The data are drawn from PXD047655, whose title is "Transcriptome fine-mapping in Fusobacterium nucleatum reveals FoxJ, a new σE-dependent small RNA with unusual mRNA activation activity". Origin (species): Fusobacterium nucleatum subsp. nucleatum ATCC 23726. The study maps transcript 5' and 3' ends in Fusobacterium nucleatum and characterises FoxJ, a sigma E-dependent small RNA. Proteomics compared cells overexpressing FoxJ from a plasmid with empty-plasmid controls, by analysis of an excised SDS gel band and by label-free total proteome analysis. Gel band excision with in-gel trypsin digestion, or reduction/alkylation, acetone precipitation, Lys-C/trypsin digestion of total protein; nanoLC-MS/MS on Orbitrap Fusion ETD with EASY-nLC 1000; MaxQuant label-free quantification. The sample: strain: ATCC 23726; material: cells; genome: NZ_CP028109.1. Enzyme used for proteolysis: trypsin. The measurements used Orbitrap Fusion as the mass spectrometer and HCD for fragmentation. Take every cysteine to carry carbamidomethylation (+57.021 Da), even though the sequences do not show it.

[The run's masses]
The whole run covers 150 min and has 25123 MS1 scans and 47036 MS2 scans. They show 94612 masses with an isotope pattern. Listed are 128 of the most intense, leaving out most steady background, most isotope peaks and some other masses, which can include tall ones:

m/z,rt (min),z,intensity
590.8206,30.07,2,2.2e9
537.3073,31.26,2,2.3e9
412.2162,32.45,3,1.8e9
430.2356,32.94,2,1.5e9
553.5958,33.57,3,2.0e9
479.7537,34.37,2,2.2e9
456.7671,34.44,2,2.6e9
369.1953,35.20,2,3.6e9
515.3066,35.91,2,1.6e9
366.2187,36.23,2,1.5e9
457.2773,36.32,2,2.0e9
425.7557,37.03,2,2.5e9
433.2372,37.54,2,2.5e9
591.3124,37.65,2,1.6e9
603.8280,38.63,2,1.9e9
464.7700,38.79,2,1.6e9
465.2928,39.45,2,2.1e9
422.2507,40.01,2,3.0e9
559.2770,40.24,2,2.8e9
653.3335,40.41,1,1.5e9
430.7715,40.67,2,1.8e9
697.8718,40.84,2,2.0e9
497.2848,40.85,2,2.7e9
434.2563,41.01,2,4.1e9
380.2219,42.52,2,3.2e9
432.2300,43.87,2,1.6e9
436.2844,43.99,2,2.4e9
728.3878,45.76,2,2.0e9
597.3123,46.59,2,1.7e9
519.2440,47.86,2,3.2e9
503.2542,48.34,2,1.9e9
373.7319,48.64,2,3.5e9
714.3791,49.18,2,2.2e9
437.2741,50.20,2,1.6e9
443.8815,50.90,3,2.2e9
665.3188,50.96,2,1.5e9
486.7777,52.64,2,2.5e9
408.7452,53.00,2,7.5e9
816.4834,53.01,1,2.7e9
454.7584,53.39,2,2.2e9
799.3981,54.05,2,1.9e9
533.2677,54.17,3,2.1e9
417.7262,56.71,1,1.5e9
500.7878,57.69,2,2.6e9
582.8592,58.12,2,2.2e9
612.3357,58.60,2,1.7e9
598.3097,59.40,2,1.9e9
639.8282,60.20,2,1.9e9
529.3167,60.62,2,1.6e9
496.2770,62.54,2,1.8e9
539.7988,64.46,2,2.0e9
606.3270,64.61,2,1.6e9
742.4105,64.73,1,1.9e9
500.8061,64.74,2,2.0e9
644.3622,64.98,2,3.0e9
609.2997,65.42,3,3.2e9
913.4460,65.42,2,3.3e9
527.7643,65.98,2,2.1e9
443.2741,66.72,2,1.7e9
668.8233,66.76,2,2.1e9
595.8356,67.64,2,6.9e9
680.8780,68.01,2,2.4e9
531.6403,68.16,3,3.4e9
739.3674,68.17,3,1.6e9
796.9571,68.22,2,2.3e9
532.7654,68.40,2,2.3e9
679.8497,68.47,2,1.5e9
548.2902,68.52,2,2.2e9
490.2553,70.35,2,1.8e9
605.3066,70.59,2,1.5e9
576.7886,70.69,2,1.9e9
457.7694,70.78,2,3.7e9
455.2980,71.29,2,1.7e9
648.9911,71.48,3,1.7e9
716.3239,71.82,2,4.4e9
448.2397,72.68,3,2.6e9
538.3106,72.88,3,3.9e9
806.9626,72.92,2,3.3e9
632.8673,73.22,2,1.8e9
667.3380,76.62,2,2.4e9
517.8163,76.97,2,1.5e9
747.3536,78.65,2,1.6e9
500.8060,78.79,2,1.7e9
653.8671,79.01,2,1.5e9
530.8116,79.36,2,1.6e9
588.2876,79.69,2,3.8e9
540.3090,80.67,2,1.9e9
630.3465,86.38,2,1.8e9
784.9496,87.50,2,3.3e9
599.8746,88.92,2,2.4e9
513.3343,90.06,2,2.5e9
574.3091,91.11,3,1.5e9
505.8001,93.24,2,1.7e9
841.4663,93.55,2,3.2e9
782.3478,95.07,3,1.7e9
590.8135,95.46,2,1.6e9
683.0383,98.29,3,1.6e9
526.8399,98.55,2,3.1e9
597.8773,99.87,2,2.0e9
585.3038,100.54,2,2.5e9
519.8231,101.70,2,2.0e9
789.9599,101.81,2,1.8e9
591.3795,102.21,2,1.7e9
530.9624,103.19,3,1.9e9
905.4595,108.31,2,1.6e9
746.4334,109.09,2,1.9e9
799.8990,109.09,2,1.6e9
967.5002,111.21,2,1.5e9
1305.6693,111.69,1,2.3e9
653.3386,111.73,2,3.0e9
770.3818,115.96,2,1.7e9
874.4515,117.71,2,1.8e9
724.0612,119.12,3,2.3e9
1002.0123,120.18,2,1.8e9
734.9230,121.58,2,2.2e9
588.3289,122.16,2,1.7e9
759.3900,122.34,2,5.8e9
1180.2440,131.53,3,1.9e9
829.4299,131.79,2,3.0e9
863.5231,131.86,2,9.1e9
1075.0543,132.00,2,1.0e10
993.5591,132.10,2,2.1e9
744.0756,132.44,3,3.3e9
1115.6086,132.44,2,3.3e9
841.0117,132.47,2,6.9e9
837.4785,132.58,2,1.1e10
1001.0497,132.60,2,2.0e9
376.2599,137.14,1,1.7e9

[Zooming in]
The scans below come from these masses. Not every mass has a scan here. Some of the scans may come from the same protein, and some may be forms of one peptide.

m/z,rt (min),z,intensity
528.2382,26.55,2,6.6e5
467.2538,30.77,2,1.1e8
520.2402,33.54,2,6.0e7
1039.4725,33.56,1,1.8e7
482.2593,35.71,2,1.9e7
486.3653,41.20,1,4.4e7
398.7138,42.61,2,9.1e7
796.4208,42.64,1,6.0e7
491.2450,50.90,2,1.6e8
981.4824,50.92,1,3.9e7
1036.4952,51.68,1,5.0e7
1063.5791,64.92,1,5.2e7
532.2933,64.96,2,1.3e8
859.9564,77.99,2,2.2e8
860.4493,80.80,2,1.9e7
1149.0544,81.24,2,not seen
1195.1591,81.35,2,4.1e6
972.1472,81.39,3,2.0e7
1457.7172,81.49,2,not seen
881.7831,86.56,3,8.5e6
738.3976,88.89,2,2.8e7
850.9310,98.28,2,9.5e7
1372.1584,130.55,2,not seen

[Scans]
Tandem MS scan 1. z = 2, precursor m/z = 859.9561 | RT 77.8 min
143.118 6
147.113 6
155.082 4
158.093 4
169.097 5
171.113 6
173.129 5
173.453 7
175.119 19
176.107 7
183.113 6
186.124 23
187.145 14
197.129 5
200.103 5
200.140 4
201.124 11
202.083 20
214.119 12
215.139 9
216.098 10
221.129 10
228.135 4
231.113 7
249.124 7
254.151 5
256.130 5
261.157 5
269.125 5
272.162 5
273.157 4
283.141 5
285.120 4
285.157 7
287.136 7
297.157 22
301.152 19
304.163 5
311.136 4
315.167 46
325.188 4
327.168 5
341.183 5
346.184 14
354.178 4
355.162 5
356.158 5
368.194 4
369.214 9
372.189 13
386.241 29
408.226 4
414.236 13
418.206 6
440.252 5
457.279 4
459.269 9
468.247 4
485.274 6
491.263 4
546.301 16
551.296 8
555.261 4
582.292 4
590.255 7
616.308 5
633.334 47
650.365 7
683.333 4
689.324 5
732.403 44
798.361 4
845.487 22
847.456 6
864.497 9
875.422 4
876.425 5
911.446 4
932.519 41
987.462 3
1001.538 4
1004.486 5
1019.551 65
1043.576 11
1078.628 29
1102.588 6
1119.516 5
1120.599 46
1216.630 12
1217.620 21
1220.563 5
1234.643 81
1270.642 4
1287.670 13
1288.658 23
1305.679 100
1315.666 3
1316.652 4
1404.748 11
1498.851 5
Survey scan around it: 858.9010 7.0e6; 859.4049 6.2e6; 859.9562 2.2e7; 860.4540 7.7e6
Peptide matches:
  LSNVANTSSIVSSLGNR | 0.99
Protein: Autotransporter beta-domain protein (HMPREF0397_1159, D5RD74)
Fragment annotation: 143.118 (int VA-CO) | 158.093 (y1-NH3) | 171.113 (int VA) | 173.129 (a2) | 175.119 (y1) | 183.113 (b2-H2O) | 186.124 (int NV-CO) | 201.124 (b2) | 202.083 (int SN) | 214.119 (int NV) | 216.098 (int NT) | 283.141 (int SNV-H2O) | 285.157 (int NVA) | 297.157 (b3-H2O) | 301.152 (int SNV) | 315.167 (b3) | 346.184 (y3) | 372.189 (int SNVA) | 386.241 (a4) | 414.236 (b4) | 457.279 (a5) | 459.269 (y4) | 468.247 (b5-NH3) | 485.274 (b5) | 546.301 (y5) | 582.292 (b6-NH3) | 616.308 (y6-NH3) | 633.334 (y6) | 683.333 (b7-NH3) | 732.403 (y7) | 845.487 (y8) | 932.519 (y9) | 1001.538 (y10-H2O) | 1019.551 (y10) | 1102.588 (y11-H2O) | 1120.599 (y11) | 1216.630 (y12-H2O) | 1217.620 (y12-NH3) | 1234.643 (y12) | 1287.670 (y13-H2O) | 1288.658 (y13-NH3) | 1305.679 (y13) | 1404.748 (y14)
Another precursor seems to contribute: GAASNTASFLNQM(+15.99)FNK, charge 2, m/z 858.90; its peaks: 147.113 (y1) | 200.103 (b3) | 261.157 (y2) | 287.136 (b4) | 408.226 (y3) | 555.261 (y4)

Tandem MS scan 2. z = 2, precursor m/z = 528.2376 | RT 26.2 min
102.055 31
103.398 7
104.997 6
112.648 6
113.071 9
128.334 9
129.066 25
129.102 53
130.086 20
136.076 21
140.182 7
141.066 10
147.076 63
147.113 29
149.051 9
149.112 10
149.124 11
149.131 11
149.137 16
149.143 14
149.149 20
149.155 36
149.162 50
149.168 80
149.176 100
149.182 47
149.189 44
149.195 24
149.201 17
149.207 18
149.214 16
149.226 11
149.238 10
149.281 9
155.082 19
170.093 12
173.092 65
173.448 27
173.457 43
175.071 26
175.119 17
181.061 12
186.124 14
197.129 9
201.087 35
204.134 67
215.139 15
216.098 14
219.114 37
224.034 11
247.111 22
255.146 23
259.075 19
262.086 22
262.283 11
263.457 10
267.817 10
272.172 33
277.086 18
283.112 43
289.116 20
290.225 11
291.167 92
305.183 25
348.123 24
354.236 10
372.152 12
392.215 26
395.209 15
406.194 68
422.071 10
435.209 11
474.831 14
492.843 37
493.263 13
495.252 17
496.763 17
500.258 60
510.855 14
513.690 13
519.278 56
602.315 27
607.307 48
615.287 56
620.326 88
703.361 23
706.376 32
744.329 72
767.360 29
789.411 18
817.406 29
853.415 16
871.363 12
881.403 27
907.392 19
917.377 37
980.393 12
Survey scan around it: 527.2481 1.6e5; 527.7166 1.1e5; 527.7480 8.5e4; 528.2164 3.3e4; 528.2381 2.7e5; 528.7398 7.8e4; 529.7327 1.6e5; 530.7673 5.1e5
Peptide matches:
  SSNM(+15.99)TLDSGK | 0.99
Protein: Autotransporter beta-domain protein (HMPREF0397_1159, D5RD74)
Fragment annotation: 129.102 (y1-H2O) | 130.086 (y1-NH3) | 147.076 (a2) | 147.113 (y1) | 175.071 (b2) | 186.124 (y2-H2O) | 204.134 (y2) | 289.116 (b3) | 291.167 (y3) | 372.152 (b4-CH4SO) | 406.194 (y4) | 519.278 (y5) | 602.315 (y6-H2O) | 620.326 (y6) | 703.361 (y7-CH4SO) | 767.360 (y7) | 817.406 (y8-CH4SO) | 881.403 (y8)
Another precursor seems to contribute: AEM(+15.99)VNTSTGK, charge 2, m/z 527.25; its peaks: 201.087 (b2) | 305.183 (y3) | 348.123 (b3) | 392.215 (y4) | 493.263 (y5) | 607.307 (y6) | 706.376 (y7) | 853.415 (y8)

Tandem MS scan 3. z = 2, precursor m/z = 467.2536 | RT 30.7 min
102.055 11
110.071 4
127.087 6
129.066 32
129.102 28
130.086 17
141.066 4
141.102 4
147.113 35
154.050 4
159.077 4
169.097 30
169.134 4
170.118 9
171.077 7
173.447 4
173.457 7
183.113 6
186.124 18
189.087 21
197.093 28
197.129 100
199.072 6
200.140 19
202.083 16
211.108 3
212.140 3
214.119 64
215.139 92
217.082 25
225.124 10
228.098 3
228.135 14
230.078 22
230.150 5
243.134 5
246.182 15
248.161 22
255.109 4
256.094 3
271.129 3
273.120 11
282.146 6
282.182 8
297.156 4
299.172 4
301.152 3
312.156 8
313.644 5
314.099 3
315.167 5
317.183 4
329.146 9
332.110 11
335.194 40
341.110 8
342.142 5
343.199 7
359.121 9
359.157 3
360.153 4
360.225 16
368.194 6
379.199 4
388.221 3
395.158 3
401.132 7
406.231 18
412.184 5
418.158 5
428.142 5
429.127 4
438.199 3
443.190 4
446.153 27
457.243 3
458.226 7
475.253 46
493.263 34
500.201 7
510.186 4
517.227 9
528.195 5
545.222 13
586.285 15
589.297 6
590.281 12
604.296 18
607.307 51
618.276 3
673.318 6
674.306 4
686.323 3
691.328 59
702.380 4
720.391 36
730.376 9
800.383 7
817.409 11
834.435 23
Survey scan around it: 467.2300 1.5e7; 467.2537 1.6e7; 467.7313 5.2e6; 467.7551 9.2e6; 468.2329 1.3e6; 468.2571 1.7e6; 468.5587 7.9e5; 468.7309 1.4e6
Peptide matches:
  VNINSASTK | 0.99
Protein: Autotransporter beta-domain protein (HMPREF0397_1159, D5RD74)
Fragment annotation: 129.102 (y1-H2O) | 130.086 (y1-NH3) | 147.113 (y1) | 186.124 (a2) | 197.093 (b2-NH3) | 214.119 (b2) | 230.150 (y2-H2O) | 248.161 (y2) | 255.109 (int NSA-H2O) | 273.120 (int NSA) | 297.156 (int INS-H2O) | 315.167 (int INS) | 317.183 (y3-H2O) | 335.194 (y3) | 360.153 (int NSAS) | 388.221 (y4-H2O) | 406.231 (y4) | 475.253 (y5-H2O) | 493.263 (y5) | 589.297 (y6-H2O) | 590.281 (y6-NH3) | 607.307 (y6) | 702.380 (y7-H2O) | 720.391 (y7) | 817.409 (y8-NH3) | 834.435 (y8)

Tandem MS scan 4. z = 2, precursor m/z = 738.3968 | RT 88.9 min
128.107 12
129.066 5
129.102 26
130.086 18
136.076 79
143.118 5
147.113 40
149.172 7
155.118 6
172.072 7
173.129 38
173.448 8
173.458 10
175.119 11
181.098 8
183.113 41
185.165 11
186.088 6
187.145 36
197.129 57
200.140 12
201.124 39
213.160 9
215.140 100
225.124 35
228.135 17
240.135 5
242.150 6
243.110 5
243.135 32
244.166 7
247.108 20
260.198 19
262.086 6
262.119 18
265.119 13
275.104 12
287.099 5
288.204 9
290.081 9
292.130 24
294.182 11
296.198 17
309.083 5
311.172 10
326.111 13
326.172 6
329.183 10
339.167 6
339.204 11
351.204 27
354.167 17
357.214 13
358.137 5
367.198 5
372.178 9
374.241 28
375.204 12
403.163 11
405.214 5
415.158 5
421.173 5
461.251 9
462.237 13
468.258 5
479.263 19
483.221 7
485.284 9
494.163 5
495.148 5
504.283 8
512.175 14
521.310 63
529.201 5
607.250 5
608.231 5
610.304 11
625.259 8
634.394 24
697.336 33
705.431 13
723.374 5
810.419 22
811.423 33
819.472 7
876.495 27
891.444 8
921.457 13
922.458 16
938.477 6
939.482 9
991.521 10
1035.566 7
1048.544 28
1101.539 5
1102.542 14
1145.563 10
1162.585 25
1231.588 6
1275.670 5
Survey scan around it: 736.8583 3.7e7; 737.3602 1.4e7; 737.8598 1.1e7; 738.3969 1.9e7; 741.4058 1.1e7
Peptide matches:
  VTLNGDGNAIFNLK | 0.99
Protein: Autotransporter beta-domain protein (HMPREF0397_1159, D5RD74)
Fragment annotation: 129.102 (y1-H2O) | 130.086 (y1-NH3) | 147.113 (y1) | 173.129 (a2) | 183.113 (b2-H2O) | 201.124 (b2) | 243.110 (int GNA) | 260.198 (y2) | 287.099 (int NGD) | 296.198 (b3-H2O) | 311.172 (int TLN-H2O) | 329.183 (int TLN) | 357.214 (y3-NH3) | 358.137 (int DGNA) | 374.241 (y3) | 375.204 (int IFN) | 504.283 (y4-NH3) | 521.310 (y4) | 634.394 (y5) | 705.431 (y6) | 819.472 (y7) | 876.495 (y8) | 991.521 (y9) | 1048.544 (y10) | 1145.563 (y11-NH3) | 1162.585 (y11) | 1275.670 (y12)

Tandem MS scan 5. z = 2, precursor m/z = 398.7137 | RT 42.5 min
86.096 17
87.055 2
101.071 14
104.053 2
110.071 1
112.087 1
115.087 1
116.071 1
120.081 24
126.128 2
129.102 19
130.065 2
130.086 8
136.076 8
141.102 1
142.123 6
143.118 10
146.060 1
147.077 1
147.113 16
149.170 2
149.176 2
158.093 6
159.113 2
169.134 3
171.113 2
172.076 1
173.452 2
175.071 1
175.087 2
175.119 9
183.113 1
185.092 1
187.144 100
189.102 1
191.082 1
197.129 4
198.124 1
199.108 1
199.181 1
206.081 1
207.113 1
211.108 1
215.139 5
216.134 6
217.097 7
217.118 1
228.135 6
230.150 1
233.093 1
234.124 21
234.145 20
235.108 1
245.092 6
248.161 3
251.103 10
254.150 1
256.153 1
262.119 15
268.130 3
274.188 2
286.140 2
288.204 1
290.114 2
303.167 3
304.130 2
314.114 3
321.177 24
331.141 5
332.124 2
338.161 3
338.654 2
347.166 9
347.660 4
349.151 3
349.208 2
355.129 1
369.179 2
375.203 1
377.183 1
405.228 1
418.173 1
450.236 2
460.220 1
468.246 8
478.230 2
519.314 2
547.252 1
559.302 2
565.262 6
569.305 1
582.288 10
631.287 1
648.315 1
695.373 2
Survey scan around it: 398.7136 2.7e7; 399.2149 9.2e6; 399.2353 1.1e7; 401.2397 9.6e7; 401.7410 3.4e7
Peptide matches:
  TLNFSSK | 0.99
Protein: Autotransporter beta-domain protein (HMPREF0397_1159, D5RD74)
Fragment annotation: 86.096 (L/I immonium) | 87.055 (N immonium) | 120.081 (F immonium) | 129.102 (y1-H2O) | 130.086 (y1-NH3) | 147.077 (int SS-CO) | 147.113 (y1) | 175.071 (int SS) | 187.144 (a2) | 197.129 (b2-H2O) | 207.113 (int FS-CO) | 215.139 (b2) | 216.134 (y2-H2O) | 217.097 (int FS-H2O) | 217.118 (y2-NH3) | 228.135 (int LN) | 234.124 (int NF-CO) | 234.145 (y2) | 235.108 (int FS) | 262.119 (int NF) | 303.167 (y3-H2O) | 321.177 (y3) | 331.141 (int NFS-H2O) | 349.151 (int NFS) | 375.203 (int LNF) | 450.236 (y4-H2O) | 468.246 (y4) | 565.262 (y5-NH3) | 582.288 (y5) | 695.373 (y6)

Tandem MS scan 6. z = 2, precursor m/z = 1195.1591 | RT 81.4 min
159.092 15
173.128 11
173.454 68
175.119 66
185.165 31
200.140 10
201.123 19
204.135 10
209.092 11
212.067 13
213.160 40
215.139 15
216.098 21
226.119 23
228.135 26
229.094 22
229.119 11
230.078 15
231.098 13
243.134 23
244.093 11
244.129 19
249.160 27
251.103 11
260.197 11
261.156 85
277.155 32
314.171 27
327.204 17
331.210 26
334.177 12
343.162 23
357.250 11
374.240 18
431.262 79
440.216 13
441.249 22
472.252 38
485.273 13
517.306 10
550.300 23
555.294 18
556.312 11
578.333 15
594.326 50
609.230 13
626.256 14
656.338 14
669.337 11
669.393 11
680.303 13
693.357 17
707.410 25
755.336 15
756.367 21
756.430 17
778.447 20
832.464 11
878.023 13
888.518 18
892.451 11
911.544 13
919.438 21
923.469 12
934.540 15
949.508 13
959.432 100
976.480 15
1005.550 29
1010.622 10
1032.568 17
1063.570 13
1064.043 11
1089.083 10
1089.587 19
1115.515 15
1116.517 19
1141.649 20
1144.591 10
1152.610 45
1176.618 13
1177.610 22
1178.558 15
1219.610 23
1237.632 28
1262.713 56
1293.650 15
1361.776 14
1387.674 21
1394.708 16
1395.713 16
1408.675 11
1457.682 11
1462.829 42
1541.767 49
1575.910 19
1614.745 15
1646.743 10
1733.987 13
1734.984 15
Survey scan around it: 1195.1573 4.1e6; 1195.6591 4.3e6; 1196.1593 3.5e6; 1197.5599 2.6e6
Peptide matches:
  VLNNTNGTITVGK(+14.02)EGVALYGINK | 0.85
Protein: Autotransporter beta-domain protein (HMPREF0397_1159, D5RD74)
Fragment annotation: 185.165 (a2) | 213.160 (b2) | 228.135 (int GVA) | 244.129 (y2-NH3) | 261.156 (y2) | 327.204 (b3) | 334.177 (int LYG) | 374.240 (y3) | 431.262 (y4) | 441.249 (b4) | 594.326 (y5) | 656.338 (b6) | 707.410 (y6) | 778.447 (y7) | 934.540 (y9) | 1089.083 (y21 2+) | 1089.587 (y21 2+ 13C) | 1262.713 (y12) | 1361.776 (y13) | 1462.829 (y14) | 1575.910 (y15) | 1733.987 (y17) | 1734.984 (y17 13C)

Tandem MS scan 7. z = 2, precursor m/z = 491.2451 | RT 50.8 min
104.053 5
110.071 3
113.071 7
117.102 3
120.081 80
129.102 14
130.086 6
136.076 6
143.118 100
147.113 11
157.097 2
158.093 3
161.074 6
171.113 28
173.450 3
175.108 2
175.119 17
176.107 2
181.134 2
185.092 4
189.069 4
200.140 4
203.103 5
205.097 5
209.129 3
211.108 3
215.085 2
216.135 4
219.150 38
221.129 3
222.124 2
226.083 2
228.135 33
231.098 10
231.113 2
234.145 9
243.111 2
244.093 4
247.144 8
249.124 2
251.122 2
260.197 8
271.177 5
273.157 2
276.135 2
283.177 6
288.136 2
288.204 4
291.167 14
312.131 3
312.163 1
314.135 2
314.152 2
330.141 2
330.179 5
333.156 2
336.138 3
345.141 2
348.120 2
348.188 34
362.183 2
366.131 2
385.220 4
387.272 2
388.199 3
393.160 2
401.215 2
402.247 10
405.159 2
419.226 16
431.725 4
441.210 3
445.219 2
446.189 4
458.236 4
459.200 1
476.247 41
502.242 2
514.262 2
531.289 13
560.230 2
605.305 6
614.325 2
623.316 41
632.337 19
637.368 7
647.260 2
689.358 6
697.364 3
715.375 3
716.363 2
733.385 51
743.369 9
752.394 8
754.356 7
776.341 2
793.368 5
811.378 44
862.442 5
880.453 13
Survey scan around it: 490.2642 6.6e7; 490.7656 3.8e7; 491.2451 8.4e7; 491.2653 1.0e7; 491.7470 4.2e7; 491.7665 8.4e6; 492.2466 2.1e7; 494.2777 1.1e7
Peptide matches:
  AVGMFGAGGSK | 0.99
Protein: Autotransporter beta-domain protein (HMPREF0397_1159, D5RD74)
Fragment annotation: 104.053 (M immonium) | 120.081 (F immonium) | 129.102 (y1-H2O) | 130.086 (y1-NH3) | 143.118 (a2) | 147.113 (y1) | 157.097 (int VG) | 161.074 (int GM-CO) | 171.113 (b2) | 189.069 (int GM) | 200.140 (a3) | 205.097 (int FG) | 216.135 (y2-H2O) | 228.135 (b3) | 234.145 (y2) | 243.111 (int GAGG) | 273.157 (y3-H2O) | 276.135 (int FGA) | 288.136 (int VGM) | 291.167 (y3) | 312.163 (y7 2+) | 330.179 (y4-H2O) | 333.156 (int FGAG) | 336.138 (int GMF) | 348.188 (y4) | 393.160 (int GMFG) | 401.215 (y5-H2O) | 419.226 (y5) | 458.236 (y6-H2O) | 476.247 (y6) | 605.305 (y7-H2O) | 623.316 (y7) | 754.356 (y8) | 793.368 (y9-H2O) | 811.378 (y9)
Another precursor seems to contribute: VQDSYVLR, charge 2, m/z 490.26; its peaks: 175.119 (y1) | 288.204 (y2) | 387.272 (y3) | 637.368 (y5) | 752.394 (y6) | 880.453 (y7)

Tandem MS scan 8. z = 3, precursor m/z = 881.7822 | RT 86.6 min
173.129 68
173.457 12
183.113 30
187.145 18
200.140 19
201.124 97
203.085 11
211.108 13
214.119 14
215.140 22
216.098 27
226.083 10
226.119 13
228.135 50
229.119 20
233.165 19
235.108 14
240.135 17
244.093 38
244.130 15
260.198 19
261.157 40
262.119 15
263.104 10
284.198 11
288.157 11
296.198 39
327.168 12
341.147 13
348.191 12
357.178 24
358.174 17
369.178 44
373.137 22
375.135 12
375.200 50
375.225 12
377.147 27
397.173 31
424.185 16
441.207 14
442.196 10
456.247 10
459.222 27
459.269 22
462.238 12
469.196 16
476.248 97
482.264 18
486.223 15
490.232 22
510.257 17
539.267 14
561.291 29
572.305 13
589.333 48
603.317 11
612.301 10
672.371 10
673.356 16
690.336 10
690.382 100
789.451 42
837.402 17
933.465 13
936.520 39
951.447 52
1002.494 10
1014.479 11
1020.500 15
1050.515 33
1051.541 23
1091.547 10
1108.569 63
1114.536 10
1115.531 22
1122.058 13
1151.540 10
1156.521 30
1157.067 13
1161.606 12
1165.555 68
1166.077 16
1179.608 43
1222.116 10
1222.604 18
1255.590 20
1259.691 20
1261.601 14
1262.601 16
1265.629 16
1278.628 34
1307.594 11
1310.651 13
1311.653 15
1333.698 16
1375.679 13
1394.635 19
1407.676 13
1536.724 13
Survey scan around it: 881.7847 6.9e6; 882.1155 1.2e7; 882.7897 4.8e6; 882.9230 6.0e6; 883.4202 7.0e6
Peptide matches:
  ISLSGNSGTK(+14.02)TTTAMAGDFVTLTNNK | 0.75
Protein: Autotransporter beta-domain protein (HMPREF0397_1159, D5RD74), if the peptide is right
Fragment annotation: 173.129 (a2) | 183.113 (b2-H2O) | 187.145 (int TL-CO) | 201.124 (b2) | 203.085 (int AM) | 215.140 (int TL) | 216.098 (int TN) | 235.108 (int DF-CO) | 244.093 (int AGD) | 244.130 (y2-NH3) | 261.157 (y2) | 263.104 (int DF) | 288.157 (int SLS) | 296.198 (b3-H2O) | 348.191 (int FVT) | 358.174 (y3-NH3) | 375.135 (int MAGD) | 375.200 (y3) | 459.222 (y4-NH3) | 476.248 (y4) | 572.305 (b6) | 589.333 (y5) | 672.371 (y6-H2O) | 673.356 (y6-NH3) | 690.382 (y6) | 789.451 (y7) | 936.520 (y8) | 1051.541 (y9) | 1091.547 (y10-NH3) | 1108.569 (y10) | 1122.058 (y22 2+) | 1157.067 (y23-NH3 2+) | 1161.606 (b12) | 1179.608 (y11) | 1222.116 (y24 2+) | 1265.629 (y25 2+) | 1310.651 (y12) | 1311.653 (y12 13C) | 1333.698 (b14)

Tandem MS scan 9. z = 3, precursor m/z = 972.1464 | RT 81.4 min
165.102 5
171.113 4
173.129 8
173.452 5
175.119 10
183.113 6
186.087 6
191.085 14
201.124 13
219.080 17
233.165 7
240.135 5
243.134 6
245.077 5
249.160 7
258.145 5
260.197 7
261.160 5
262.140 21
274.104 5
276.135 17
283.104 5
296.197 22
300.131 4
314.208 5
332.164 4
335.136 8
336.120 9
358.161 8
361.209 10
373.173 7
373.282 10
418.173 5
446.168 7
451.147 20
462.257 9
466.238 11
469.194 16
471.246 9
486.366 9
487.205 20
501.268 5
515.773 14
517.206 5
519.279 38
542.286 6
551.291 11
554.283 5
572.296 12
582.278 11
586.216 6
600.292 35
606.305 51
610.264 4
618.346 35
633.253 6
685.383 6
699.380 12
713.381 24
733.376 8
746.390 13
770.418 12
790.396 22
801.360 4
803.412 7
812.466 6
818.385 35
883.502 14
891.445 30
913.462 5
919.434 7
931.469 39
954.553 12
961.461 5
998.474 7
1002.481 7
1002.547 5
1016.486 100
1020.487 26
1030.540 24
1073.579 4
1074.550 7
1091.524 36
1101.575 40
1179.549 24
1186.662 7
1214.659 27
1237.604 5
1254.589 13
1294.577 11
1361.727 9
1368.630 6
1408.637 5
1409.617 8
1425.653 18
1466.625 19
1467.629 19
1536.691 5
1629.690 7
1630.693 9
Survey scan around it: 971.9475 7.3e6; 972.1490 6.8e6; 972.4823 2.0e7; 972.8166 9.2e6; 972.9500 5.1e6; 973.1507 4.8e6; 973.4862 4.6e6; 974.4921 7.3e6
Peptide matches:
  SMIGSK(+14.02)QGQVALFQGNYAETGDVGTVDK | 0.85
Protein: Autotransporter beta-domain protein (HMPREF0397_1159, D5RD74)
Fragment annotation: 171.113 (int IG) | 173.129 (int TV-CO) | 183.113 (int TV-H2O) | 186.087 (int QG) | 191.085 (a2) | 201.124 (int TV) | 219.080 (b2) | 233.165 (int LF-CO) | 240.135 (int IGS-H2O) | 258.145 (int IGS) | 261.160 (int LF) | 262.140 (y2) | 274.104 (int TGD) | 276.135 (int FQ) | 300.131 (int QGN) | 332.164 (b3) | 335.136 (int GNY) | 361.209 (y3) | 373.173 (int TGDV) | 462.257 (y4) | 466.238 (b9 2+) | 501.268 (y5-H2O) | 515.773 (b10 2+) | 519.279 (y5) | 542.286 (b11-H2O 2+) | 551.291 (b11 2+) | 618.346 (y6) | 733.376 (y7) | 746.390 (b7) | 790.396 (y8) | 803.412 (b8) | 891.445 (y9) | 913.462 (b9-H2O) | 931.469 (b9) | 1002.481 (y10-H2O) | 1002.547 (a10) | 1020.487 (y10) | 1030.540 (b10) | 1073.579 (a11) | 1091.524 (y11) | 1101.575 (b11) | 1186.662 (a12) | 1214.659 (b12) | 1254.589 (y12) | 1361.727 (b13) | 1368.630 (y13) | 1408.637 (y14-NH3) | 1425.653 (y14) | 1536.691 (y15-NH3)

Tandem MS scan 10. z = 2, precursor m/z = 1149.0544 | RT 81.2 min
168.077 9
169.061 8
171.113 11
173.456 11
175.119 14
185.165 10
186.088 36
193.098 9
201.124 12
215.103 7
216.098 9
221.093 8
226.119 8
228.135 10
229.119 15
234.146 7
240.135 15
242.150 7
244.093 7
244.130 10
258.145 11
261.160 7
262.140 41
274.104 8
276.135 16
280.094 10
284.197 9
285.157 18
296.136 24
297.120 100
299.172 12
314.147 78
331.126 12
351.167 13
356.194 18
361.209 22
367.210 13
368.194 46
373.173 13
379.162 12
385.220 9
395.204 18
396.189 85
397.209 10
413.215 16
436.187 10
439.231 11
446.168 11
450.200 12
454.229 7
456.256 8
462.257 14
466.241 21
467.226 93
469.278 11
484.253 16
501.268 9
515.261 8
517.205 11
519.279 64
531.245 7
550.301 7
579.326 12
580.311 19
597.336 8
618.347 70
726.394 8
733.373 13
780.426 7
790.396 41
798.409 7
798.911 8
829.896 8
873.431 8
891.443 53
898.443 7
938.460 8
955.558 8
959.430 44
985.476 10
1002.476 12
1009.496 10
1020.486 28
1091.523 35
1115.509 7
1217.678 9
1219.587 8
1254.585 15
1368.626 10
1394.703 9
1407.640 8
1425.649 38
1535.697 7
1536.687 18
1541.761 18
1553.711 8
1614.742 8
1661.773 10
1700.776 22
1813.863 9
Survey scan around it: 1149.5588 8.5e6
Compared with scan 9, this peptide measures about 617.32 Da lighter. Shared peaks include that scan's y7, y8, y9, y10, y11, y12, y13 and y14. Shifted by that mass: that scan's b8 to 186.088 (b2 here), b9 to 314.147 (b3 here), b10 to 413.215 (b4 here), b11 to 484.253 (b5 here), b12 to 597.336 (b6 here).
Peptide matches:
  QGQVALFQGNYAETGDVGTVDK | 0.99
Protein: Autotransporter beta-domain protein (HMPREF0397_1159, D5RD74)
Fragment annotation: 168.077 (b2-H2O) | 169.061 (b2-NH3) | 171.113 (int VA) | 186.088 (b2) | 201.124 (int TV) | 215.103 (int DV) | 228.135 (int QV) | 240.135 (int VGT-H2O) | 244.130 (y2-H2O) | 258.145 (int VGT) | 261.160 (int LF) | 262.140 (y2) | 274.104 (int TGD) | 276.135 (int FQ) | 284.197 (int VAL) | 285.157 (int GQV) | 296.136 (b3-H2O) | 297.120 (b3-NH3) | 299.172 (int QVA) | 314.147 (b3) | 356.194 (int GQVA) | 361.209 (y3) | 373.173 (int TGDV) | 385.220 (a4) | 395.204 (b4-H2O) | 396.189 (b4-NH3) | 413.215 (b4) | 456.256 (a5) | 462.257 (y4) | 466.241 (b5-H2O) | 467.226 (b5-NH3) | 484.253 (b5) | 501.268 (y5-H2O) | 519.279 (y5) | 579.326 (b6-H2O) | 580.311 (b6-NH3) | 597.336 (b6) | 618.347 (y6) | 726.394 (b7-H2O) | 733.373 (y7) | 790.396 (y8) | 873.431 (y9-H2O) | 891.443 (y9) | 1002.476 (y10-H2O) | 1020.486 (y10) | 1091.523 (y11) | 1254.585 (y12) | 1368.626 (y13) | 1407.640 (y14-H2O) | 1425.649 (y14) | 1535.697 (y15-H2O) | 1536.687 (y15-NH3) | 1553.711 (y15) | 1661.773 (b16-H2O) | 1700.776 (y16) | 1813.863 (y17)

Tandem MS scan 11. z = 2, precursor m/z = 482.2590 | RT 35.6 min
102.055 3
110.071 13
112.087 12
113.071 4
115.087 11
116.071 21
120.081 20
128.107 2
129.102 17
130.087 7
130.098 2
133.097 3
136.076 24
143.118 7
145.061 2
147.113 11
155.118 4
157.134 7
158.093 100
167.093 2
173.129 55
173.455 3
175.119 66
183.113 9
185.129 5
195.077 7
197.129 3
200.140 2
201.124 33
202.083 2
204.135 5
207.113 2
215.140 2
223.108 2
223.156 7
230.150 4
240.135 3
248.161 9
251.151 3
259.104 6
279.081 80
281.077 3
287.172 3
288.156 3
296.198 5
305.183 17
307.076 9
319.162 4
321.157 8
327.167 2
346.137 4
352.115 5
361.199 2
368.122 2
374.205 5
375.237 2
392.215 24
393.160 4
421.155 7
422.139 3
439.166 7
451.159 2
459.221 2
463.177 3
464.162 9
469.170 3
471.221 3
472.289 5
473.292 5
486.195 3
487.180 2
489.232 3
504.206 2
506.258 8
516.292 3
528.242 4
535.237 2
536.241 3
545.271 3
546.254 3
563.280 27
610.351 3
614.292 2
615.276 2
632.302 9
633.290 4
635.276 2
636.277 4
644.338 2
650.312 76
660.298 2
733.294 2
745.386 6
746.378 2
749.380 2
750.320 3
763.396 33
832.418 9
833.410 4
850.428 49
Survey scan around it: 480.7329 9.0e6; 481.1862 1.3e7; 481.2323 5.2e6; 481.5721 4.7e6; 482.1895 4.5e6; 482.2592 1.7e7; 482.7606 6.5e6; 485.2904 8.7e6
Peptide matches:
  ISLSGNSGTK | 0.99
Protein: Autotransporter beta-domain protein (HMPREF0397_1159, D5RD74)
Fragment annotation: 129.102 (y1-H2O) | 130.087 (y1-NH3) | 145.061 (int SG) | 147.113 (y1) | 173.129 (a2) | 183.113 (b2-H2O) | 201.124 (b2) | 202.083 (int NS) | 230.150 (y2-H2O) | 248.161 (y2) | 259.104 (int SGN) | 287.172 (y3-H2O) | 288.156 (y3-NH3) | 296.198 (b3-H2O) | 305.183 (y3) | 346.137 (int SGNS) | 374.205 (y4-H2O) | 392.215 (y4) | 489.232 (y5-NH3) | 506.258 (y5) | 545.271 (y6-H2O) | 546.254 (y6-NH3) | 563.280 (y6) | 632.302 (y7-H2O) | 633.290 (y7-NH3) | 650.312 (y7) | 745.386 (y8-H2O) | 763.396 (y8) | 832.418 (y9-H2O) | 850.428 (y9)

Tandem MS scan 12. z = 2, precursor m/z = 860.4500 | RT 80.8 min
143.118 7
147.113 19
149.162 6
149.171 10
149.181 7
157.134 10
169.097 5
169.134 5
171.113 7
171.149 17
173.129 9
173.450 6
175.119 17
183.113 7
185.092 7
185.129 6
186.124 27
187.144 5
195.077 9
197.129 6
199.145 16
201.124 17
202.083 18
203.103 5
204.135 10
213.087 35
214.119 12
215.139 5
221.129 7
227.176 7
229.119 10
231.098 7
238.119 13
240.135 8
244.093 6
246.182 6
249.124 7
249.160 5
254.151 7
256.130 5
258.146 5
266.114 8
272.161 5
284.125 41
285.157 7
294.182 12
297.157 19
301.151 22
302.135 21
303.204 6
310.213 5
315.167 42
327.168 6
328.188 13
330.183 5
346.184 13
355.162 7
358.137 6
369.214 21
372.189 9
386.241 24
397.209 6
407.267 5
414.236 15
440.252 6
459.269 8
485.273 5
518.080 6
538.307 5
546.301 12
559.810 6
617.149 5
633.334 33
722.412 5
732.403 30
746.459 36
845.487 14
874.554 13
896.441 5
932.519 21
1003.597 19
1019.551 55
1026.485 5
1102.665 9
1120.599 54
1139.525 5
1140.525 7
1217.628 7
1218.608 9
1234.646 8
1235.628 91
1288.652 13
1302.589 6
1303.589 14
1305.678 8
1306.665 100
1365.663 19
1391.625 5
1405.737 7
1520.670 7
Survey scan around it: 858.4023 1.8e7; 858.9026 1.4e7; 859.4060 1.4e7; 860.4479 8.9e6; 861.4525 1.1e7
Against scan 1, this peptide measures about 0.99 Da heavier. Recurring here: that scan's y4, y5, y6, y7, y8, y9, y10 and y11. Moved by the same mass: scan 1's y12 to 1235.628, y13 to 1306.665, y14 to 1405.737.
Peptide matches:
  LSNVAN(+0.98)TSSIVSSLGNR | 0.99
Protein: Autotransporter beta-domain protein (HMPREF0397_1159, D5RD74)
Fragment annotation: 143.118 (int VA-CO) | 171.113 (int VA) | 173.129 (a2) | 175.119 (y1) | 183.113 (b2-H2O) | 186.124 (int NV-CO) | 201.124 (b2) | 202.083 (int SN) | 214.119 (int NV) | 240.135 (int SLG-H2O) | 258.146 (int SLG) | 285.157 (int NVA) | 297.157 (b3-H2O) | 301.151 (int SNV) | 315.167 (b3) | 346.184 (y3) | 372.189 (int SNVA) | 386.241 (a4) | 397.209 (b4-NH3) | 414.236 (b4) | 459.269 (y4) | 485.273 (b5) | 546.301 (y5) | 633.334 (y6) | 732.403 (y7) | 845.487 (y8) | 932.519 (y9) | 1019.551 (y10) | 1120.599 (y11) | 1218.608 (y12-NH3) | 1235.628 (y12) | 1288.652 (y13-H2O) | 1306.665 (y13) | 1405.737 (y14)

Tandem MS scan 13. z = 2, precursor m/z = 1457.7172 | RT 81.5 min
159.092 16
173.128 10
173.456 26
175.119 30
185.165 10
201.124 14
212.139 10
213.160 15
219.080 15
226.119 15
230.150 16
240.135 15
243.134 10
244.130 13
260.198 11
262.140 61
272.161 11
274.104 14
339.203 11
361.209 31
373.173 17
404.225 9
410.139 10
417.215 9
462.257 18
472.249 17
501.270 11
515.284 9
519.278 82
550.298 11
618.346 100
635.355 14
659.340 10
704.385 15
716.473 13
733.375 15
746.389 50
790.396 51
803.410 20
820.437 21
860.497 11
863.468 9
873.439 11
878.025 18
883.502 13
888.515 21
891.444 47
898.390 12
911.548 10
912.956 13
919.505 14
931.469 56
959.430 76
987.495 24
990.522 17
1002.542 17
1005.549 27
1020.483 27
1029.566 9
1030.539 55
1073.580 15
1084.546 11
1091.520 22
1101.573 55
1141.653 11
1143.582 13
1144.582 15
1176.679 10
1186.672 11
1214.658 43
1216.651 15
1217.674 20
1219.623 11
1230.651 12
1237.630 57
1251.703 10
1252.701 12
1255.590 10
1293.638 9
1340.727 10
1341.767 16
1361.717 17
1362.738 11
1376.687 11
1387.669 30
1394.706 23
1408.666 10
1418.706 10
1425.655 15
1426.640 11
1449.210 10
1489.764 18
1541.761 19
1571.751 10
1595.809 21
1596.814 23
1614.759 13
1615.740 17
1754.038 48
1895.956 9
The same neutral mass as scan 9, in a different charge state and at about the same time. The peaks in common include that scan's y5, y6, y7, y8, y9, y10, y11 and y14.
Peptide matches:
  SMIGSK(+14.02)QGQVALFQGNYAETGDVGTVDK | 0.80
Protein: Autotransporter beta-domain protein (HMPREF0397_1159, D5RD74), if the peptide is right
Fragment annotation: 173.128 (int TV-CO) | 201.124 (int TV) | 212.139 (int SK(+14.02)-H2O) | 219.080 (b2) | 230.150 (int SK(+14.02)) | 244.130 (y2-H2O) | 262.140 (y2) | 274.104 (int TGD) | 361.209 (y3) | 373.173 (int TGDV) | 462.257 (y4) | 501.270 (y5-H2O) | 519.278 (y5) | 618.346 (y6) | 733.375 (y7) | 746.389 (b7) | 790.396 (y8) | 803.410 (b8) | 873.439 (y9-H2O) | 891.444 (y9) | 931.469 (b9) | 1002.542 (a10) | 1020.483 (y10) | 1030.539 (b10) | 1073.580 (a11) | 1084.546 (b11-NH3) | 1091.520 (y11) | 1101.573 (b11) | 1214.658 (b12) | 1361.717 (b13) | 1425.655 (y14) | 1449.210 (precursor-NH3 2+)

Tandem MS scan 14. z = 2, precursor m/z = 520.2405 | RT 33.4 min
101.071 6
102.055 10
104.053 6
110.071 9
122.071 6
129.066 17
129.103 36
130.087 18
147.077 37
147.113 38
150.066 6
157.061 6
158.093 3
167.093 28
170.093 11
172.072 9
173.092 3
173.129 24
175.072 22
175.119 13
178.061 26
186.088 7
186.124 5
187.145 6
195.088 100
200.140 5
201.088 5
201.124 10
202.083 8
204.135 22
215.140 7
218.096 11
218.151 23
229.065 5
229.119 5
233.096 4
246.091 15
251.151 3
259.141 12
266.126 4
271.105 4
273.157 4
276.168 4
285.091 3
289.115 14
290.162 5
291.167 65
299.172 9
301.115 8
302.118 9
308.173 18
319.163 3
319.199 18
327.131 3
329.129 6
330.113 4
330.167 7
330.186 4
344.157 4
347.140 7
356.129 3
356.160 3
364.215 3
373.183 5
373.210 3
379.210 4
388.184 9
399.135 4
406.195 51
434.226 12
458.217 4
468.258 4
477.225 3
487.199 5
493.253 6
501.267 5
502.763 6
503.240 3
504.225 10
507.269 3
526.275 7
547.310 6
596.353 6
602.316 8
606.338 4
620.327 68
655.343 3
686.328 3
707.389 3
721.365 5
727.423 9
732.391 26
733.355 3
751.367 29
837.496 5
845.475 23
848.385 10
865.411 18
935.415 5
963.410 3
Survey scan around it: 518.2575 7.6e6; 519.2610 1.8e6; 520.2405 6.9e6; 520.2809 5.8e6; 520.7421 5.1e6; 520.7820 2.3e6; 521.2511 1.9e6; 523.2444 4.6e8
Against scan 2, this peptide measures about 15.99 Da lighter. Recurring here: scan 2's b2, b3, y1, y2, y3, y4 and y6. Shifted by that mass: scan 2's y7 to 751.367, y8 to 865.411.
Peptide matches:
  SSNMTLDSGK | 0.99
Protein: Autotransporter beta-domain protein (HMPREF0397_1159, D5RD74)
Fragment annotation: 104.053 (M immonium) | 129.103 (y1-H2O) | 130.087 (y1-NH3) | 147.077 (a2) | 147.113 (y1) | 157.061 (b2-H2O) | 175.072 (b2) | 186.124 (y2-H2O) | 204.135 (y2) | 271.105 (b3-H2O) | 273.157 (y3-H2O) | 289.115 (b3) | 291.167 (y3) | 329.129 (int NMT-H2O) | 330.167 (int TLD) | 347.140 (int NMT) | 388.184 (y4-H2O) | 406.195 (y4) | 501.267 (y5-H2O) | 602.316 (y6-H2O) | 620.327 (y6) | 733.355 (y7-H2O) | 751.367 (y7) | 848.385 (y8-NH3) | 865.411 (y8) | 935.415 (y9-NH3)

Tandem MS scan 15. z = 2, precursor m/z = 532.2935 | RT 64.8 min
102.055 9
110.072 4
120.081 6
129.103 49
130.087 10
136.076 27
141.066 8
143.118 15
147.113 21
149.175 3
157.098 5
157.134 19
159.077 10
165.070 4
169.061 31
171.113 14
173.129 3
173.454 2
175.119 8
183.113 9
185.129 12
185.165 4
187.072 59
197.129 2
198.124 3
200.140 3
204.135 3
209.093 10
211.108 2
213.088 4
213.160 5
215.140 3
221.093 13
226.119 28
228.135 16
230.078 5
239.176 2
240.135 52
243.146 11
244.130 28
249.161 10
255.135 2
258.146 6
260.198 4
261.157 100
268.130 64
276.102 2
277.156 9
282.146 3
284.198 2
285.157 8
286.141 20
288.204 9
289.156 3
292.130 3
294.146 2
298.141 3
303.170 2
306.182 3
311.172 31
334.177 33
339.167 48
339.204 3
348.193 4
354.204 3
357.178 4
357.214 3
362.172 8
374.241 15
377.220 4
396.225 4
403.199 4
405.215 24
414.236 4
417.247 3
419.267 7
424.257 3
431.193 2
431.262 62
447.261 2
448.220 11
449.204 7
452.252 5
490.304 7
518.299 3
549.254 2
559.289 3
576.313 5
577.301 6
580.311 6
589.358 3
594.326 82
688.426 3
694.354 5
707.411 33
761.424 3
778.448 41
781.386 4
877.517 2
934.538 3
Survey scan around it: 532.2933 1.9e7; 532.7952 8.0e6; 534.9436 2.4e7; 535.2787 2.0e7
Compared with scan 6, the neutral mass is about 1325.73 Da lighter. Shared peaks include that scan's y2, y3, y4, y5, y6, y7 and y9.
Peptide matches:
  EGVALYGINK | 0.99
Protein: Autotransporter beta-domain protein (HMPREF0397_1159, D5RD74)
Fragment annotation: 102.055 (a1) | 129.103 (y1-H2O) | 130.087 (y1-NH3) | 136.076 (Y immonium) | 143.118 (int VA-CO) | 147.113 (y1) | 157.098 (int GV) | 157.134 (int AL-CO) | 159.077 (a2) | 169.061 (b2-H2O) | 171.113 (int VA) | 185.129 (int AL) | 187.072 (b2) | 200.140 (int IN-CO) | 221.093 (int YG) | 228.135 (int IN) | 243.146 (y2-H2O) | 244.130 (y2-NH3) | 249.161 (int LY-CO) | 258.146 (a3) | 261.157 (y2) | 268.130 (b3-H2O) | 277.156 (int LY) | 284.198 (int VAL) | 285.157 (int GIN) | 286.141 (b3) | 289.156 (y5-NH3 2+) | 334.177 (int LYG) | 339.167 (b4-H2O) | 348.193 (int ALY) | 357.178 (b4) | 357.214 (y3-NH3) | 374.241 (y3) | 405.215 (int ALYG) | 414.236 (y4-NH3) | 431.262 (y4) | 447.261 (int VALY) | 448.220 (int YGIN) | 452.252 (b5-H2O) | 577.301 (y5-NH3) | 594.326 (y5) | 707.411 (y6) | 761.424 (y7-NH3) | 778.448 (y7) | 877.517 (y8) | 934.538 (y9)

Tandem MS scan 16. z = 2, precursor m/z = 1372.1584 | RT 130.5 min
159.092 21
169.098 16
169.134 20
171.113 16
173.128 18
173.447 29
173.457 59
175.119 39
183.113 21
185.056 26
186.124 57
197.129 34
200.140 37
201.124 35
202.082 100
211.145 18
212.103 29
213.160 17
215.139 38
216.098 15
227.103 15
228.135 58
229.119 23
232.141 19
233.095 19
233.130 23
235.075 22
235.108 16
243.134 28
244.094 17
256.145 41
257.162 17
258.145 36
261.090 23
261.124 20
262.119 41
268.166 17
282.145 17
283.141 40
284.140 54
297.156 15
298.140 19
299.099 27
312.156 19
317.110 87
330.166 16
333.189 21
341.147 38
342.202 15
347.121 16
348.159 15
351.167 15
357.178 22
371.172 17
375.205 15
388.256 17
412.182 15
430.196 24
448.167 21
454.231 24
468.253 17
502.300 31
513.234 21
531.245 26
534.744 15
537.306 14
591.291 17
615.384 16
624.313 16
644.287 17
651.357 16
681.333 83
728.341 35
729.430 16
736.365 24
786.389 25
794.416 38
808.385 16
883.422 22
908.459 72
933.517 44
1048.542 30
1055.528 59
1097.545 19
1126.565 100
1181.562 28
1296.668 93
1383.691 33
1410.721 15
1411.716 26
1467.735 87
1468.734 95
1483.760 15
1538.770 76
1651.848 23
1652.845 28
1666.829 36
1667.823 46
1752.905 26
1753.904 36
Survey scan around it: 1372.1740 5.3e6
Peptide matches: no reliable match

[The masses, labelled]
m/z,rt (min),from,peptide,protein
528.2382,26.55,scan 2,SSNM(+15.99)TLDSGK,Autotransporter beta-domain protein (D5RD74)
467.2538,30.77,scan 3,VNINSASTK,Autotransporter beta-domain protein (D5RD74)
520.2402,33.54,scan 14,SSNMTLDSGK,Autotransporter beta-domain protein (D5RD74)
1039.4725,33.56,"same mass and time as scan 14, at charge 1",SSNMTLDSGK,Autotransporter beta-domain protein (D5RD74)
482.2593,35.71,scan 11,ISLSGNSGTK,Autotransporter beta-domain protein (D5RD74)
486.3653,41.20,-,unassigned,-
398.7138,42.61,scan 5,TLNFSSK,Autotransporter beta-domain protein (D5RD74)
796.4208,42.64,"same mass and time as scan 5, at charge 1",TLNFSSK,Autotransporter beta-domain protein (D5RD74)
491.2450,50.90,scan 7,AVGMFGAGGSK,Autotransporter beta-domain protein (D5RD74)
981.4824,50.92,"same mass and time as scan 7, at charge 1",AVGMFGAGGSK,Autotransporter beta-domain protein (D5RD74)
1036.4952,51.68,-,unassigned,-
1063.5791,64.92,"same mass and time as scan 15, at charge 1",EGVALYGINK,Autotransporter beta-domain protein (D5RD74)
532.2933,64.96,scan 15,EGVALYGINK,Autotransporter beta-domain protein (D5RD74)
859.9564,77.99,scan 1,LSNVANTSSIVSSLGNR,Autotransporter beta-domain protein (D5RD74)
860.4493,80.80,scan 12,LSNVAN(+0.98)TSSIVSSLGNR,Autotransporter beta-domain protein (D5RD74)
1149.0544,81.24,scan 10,QGQVALFQGNYAETGDVGTVDK,Autotransporter beta-domain protein (D5RD74)
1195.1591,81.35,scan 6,VLNNTNGTITVGK(+14.02)EGVALYGINK,Autotransporter beta-domain protein (D5RD74)
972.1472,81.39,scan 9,SMIGSK(+14.02)QGQVALFQGNYAETGDVGTVDK,Autotransporter beta-domain protein (D5RD74)
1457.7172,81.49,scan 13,SMIGSK(+14.02)QGQVALFQGNYAETGDVGTVDK (uncertain),"Autotransporter beta-domain protein (D5RD74), if the peptide is right"
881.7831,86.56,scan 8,ISLSGNSGTK(+14.02)TTTAMAGDFVTLTNNK (uncertain),"Autotransporter beta-domain protein (D5RD74), if the peptide is right"
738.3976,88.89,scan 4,VTLNGDGNAIFNLK,Autotransporter beta-domain protein (D5RD74)
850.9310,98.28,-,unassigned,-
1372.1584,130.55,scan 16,unassigned,-

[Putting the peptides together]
- Scans 1, 2, 3, 4, 5, 6, 7, 9, 10, 11, 12, 14 and 15: 11 peptides of Autotransporter beta-domain protein (HMPREF0397_1159, D5RD74). These scans cover residues 897-922, 960-997, 1006-1015, 1040-1073 and 1188-1208 of its 2336 residues. Scans 8 and 13 may belong here too.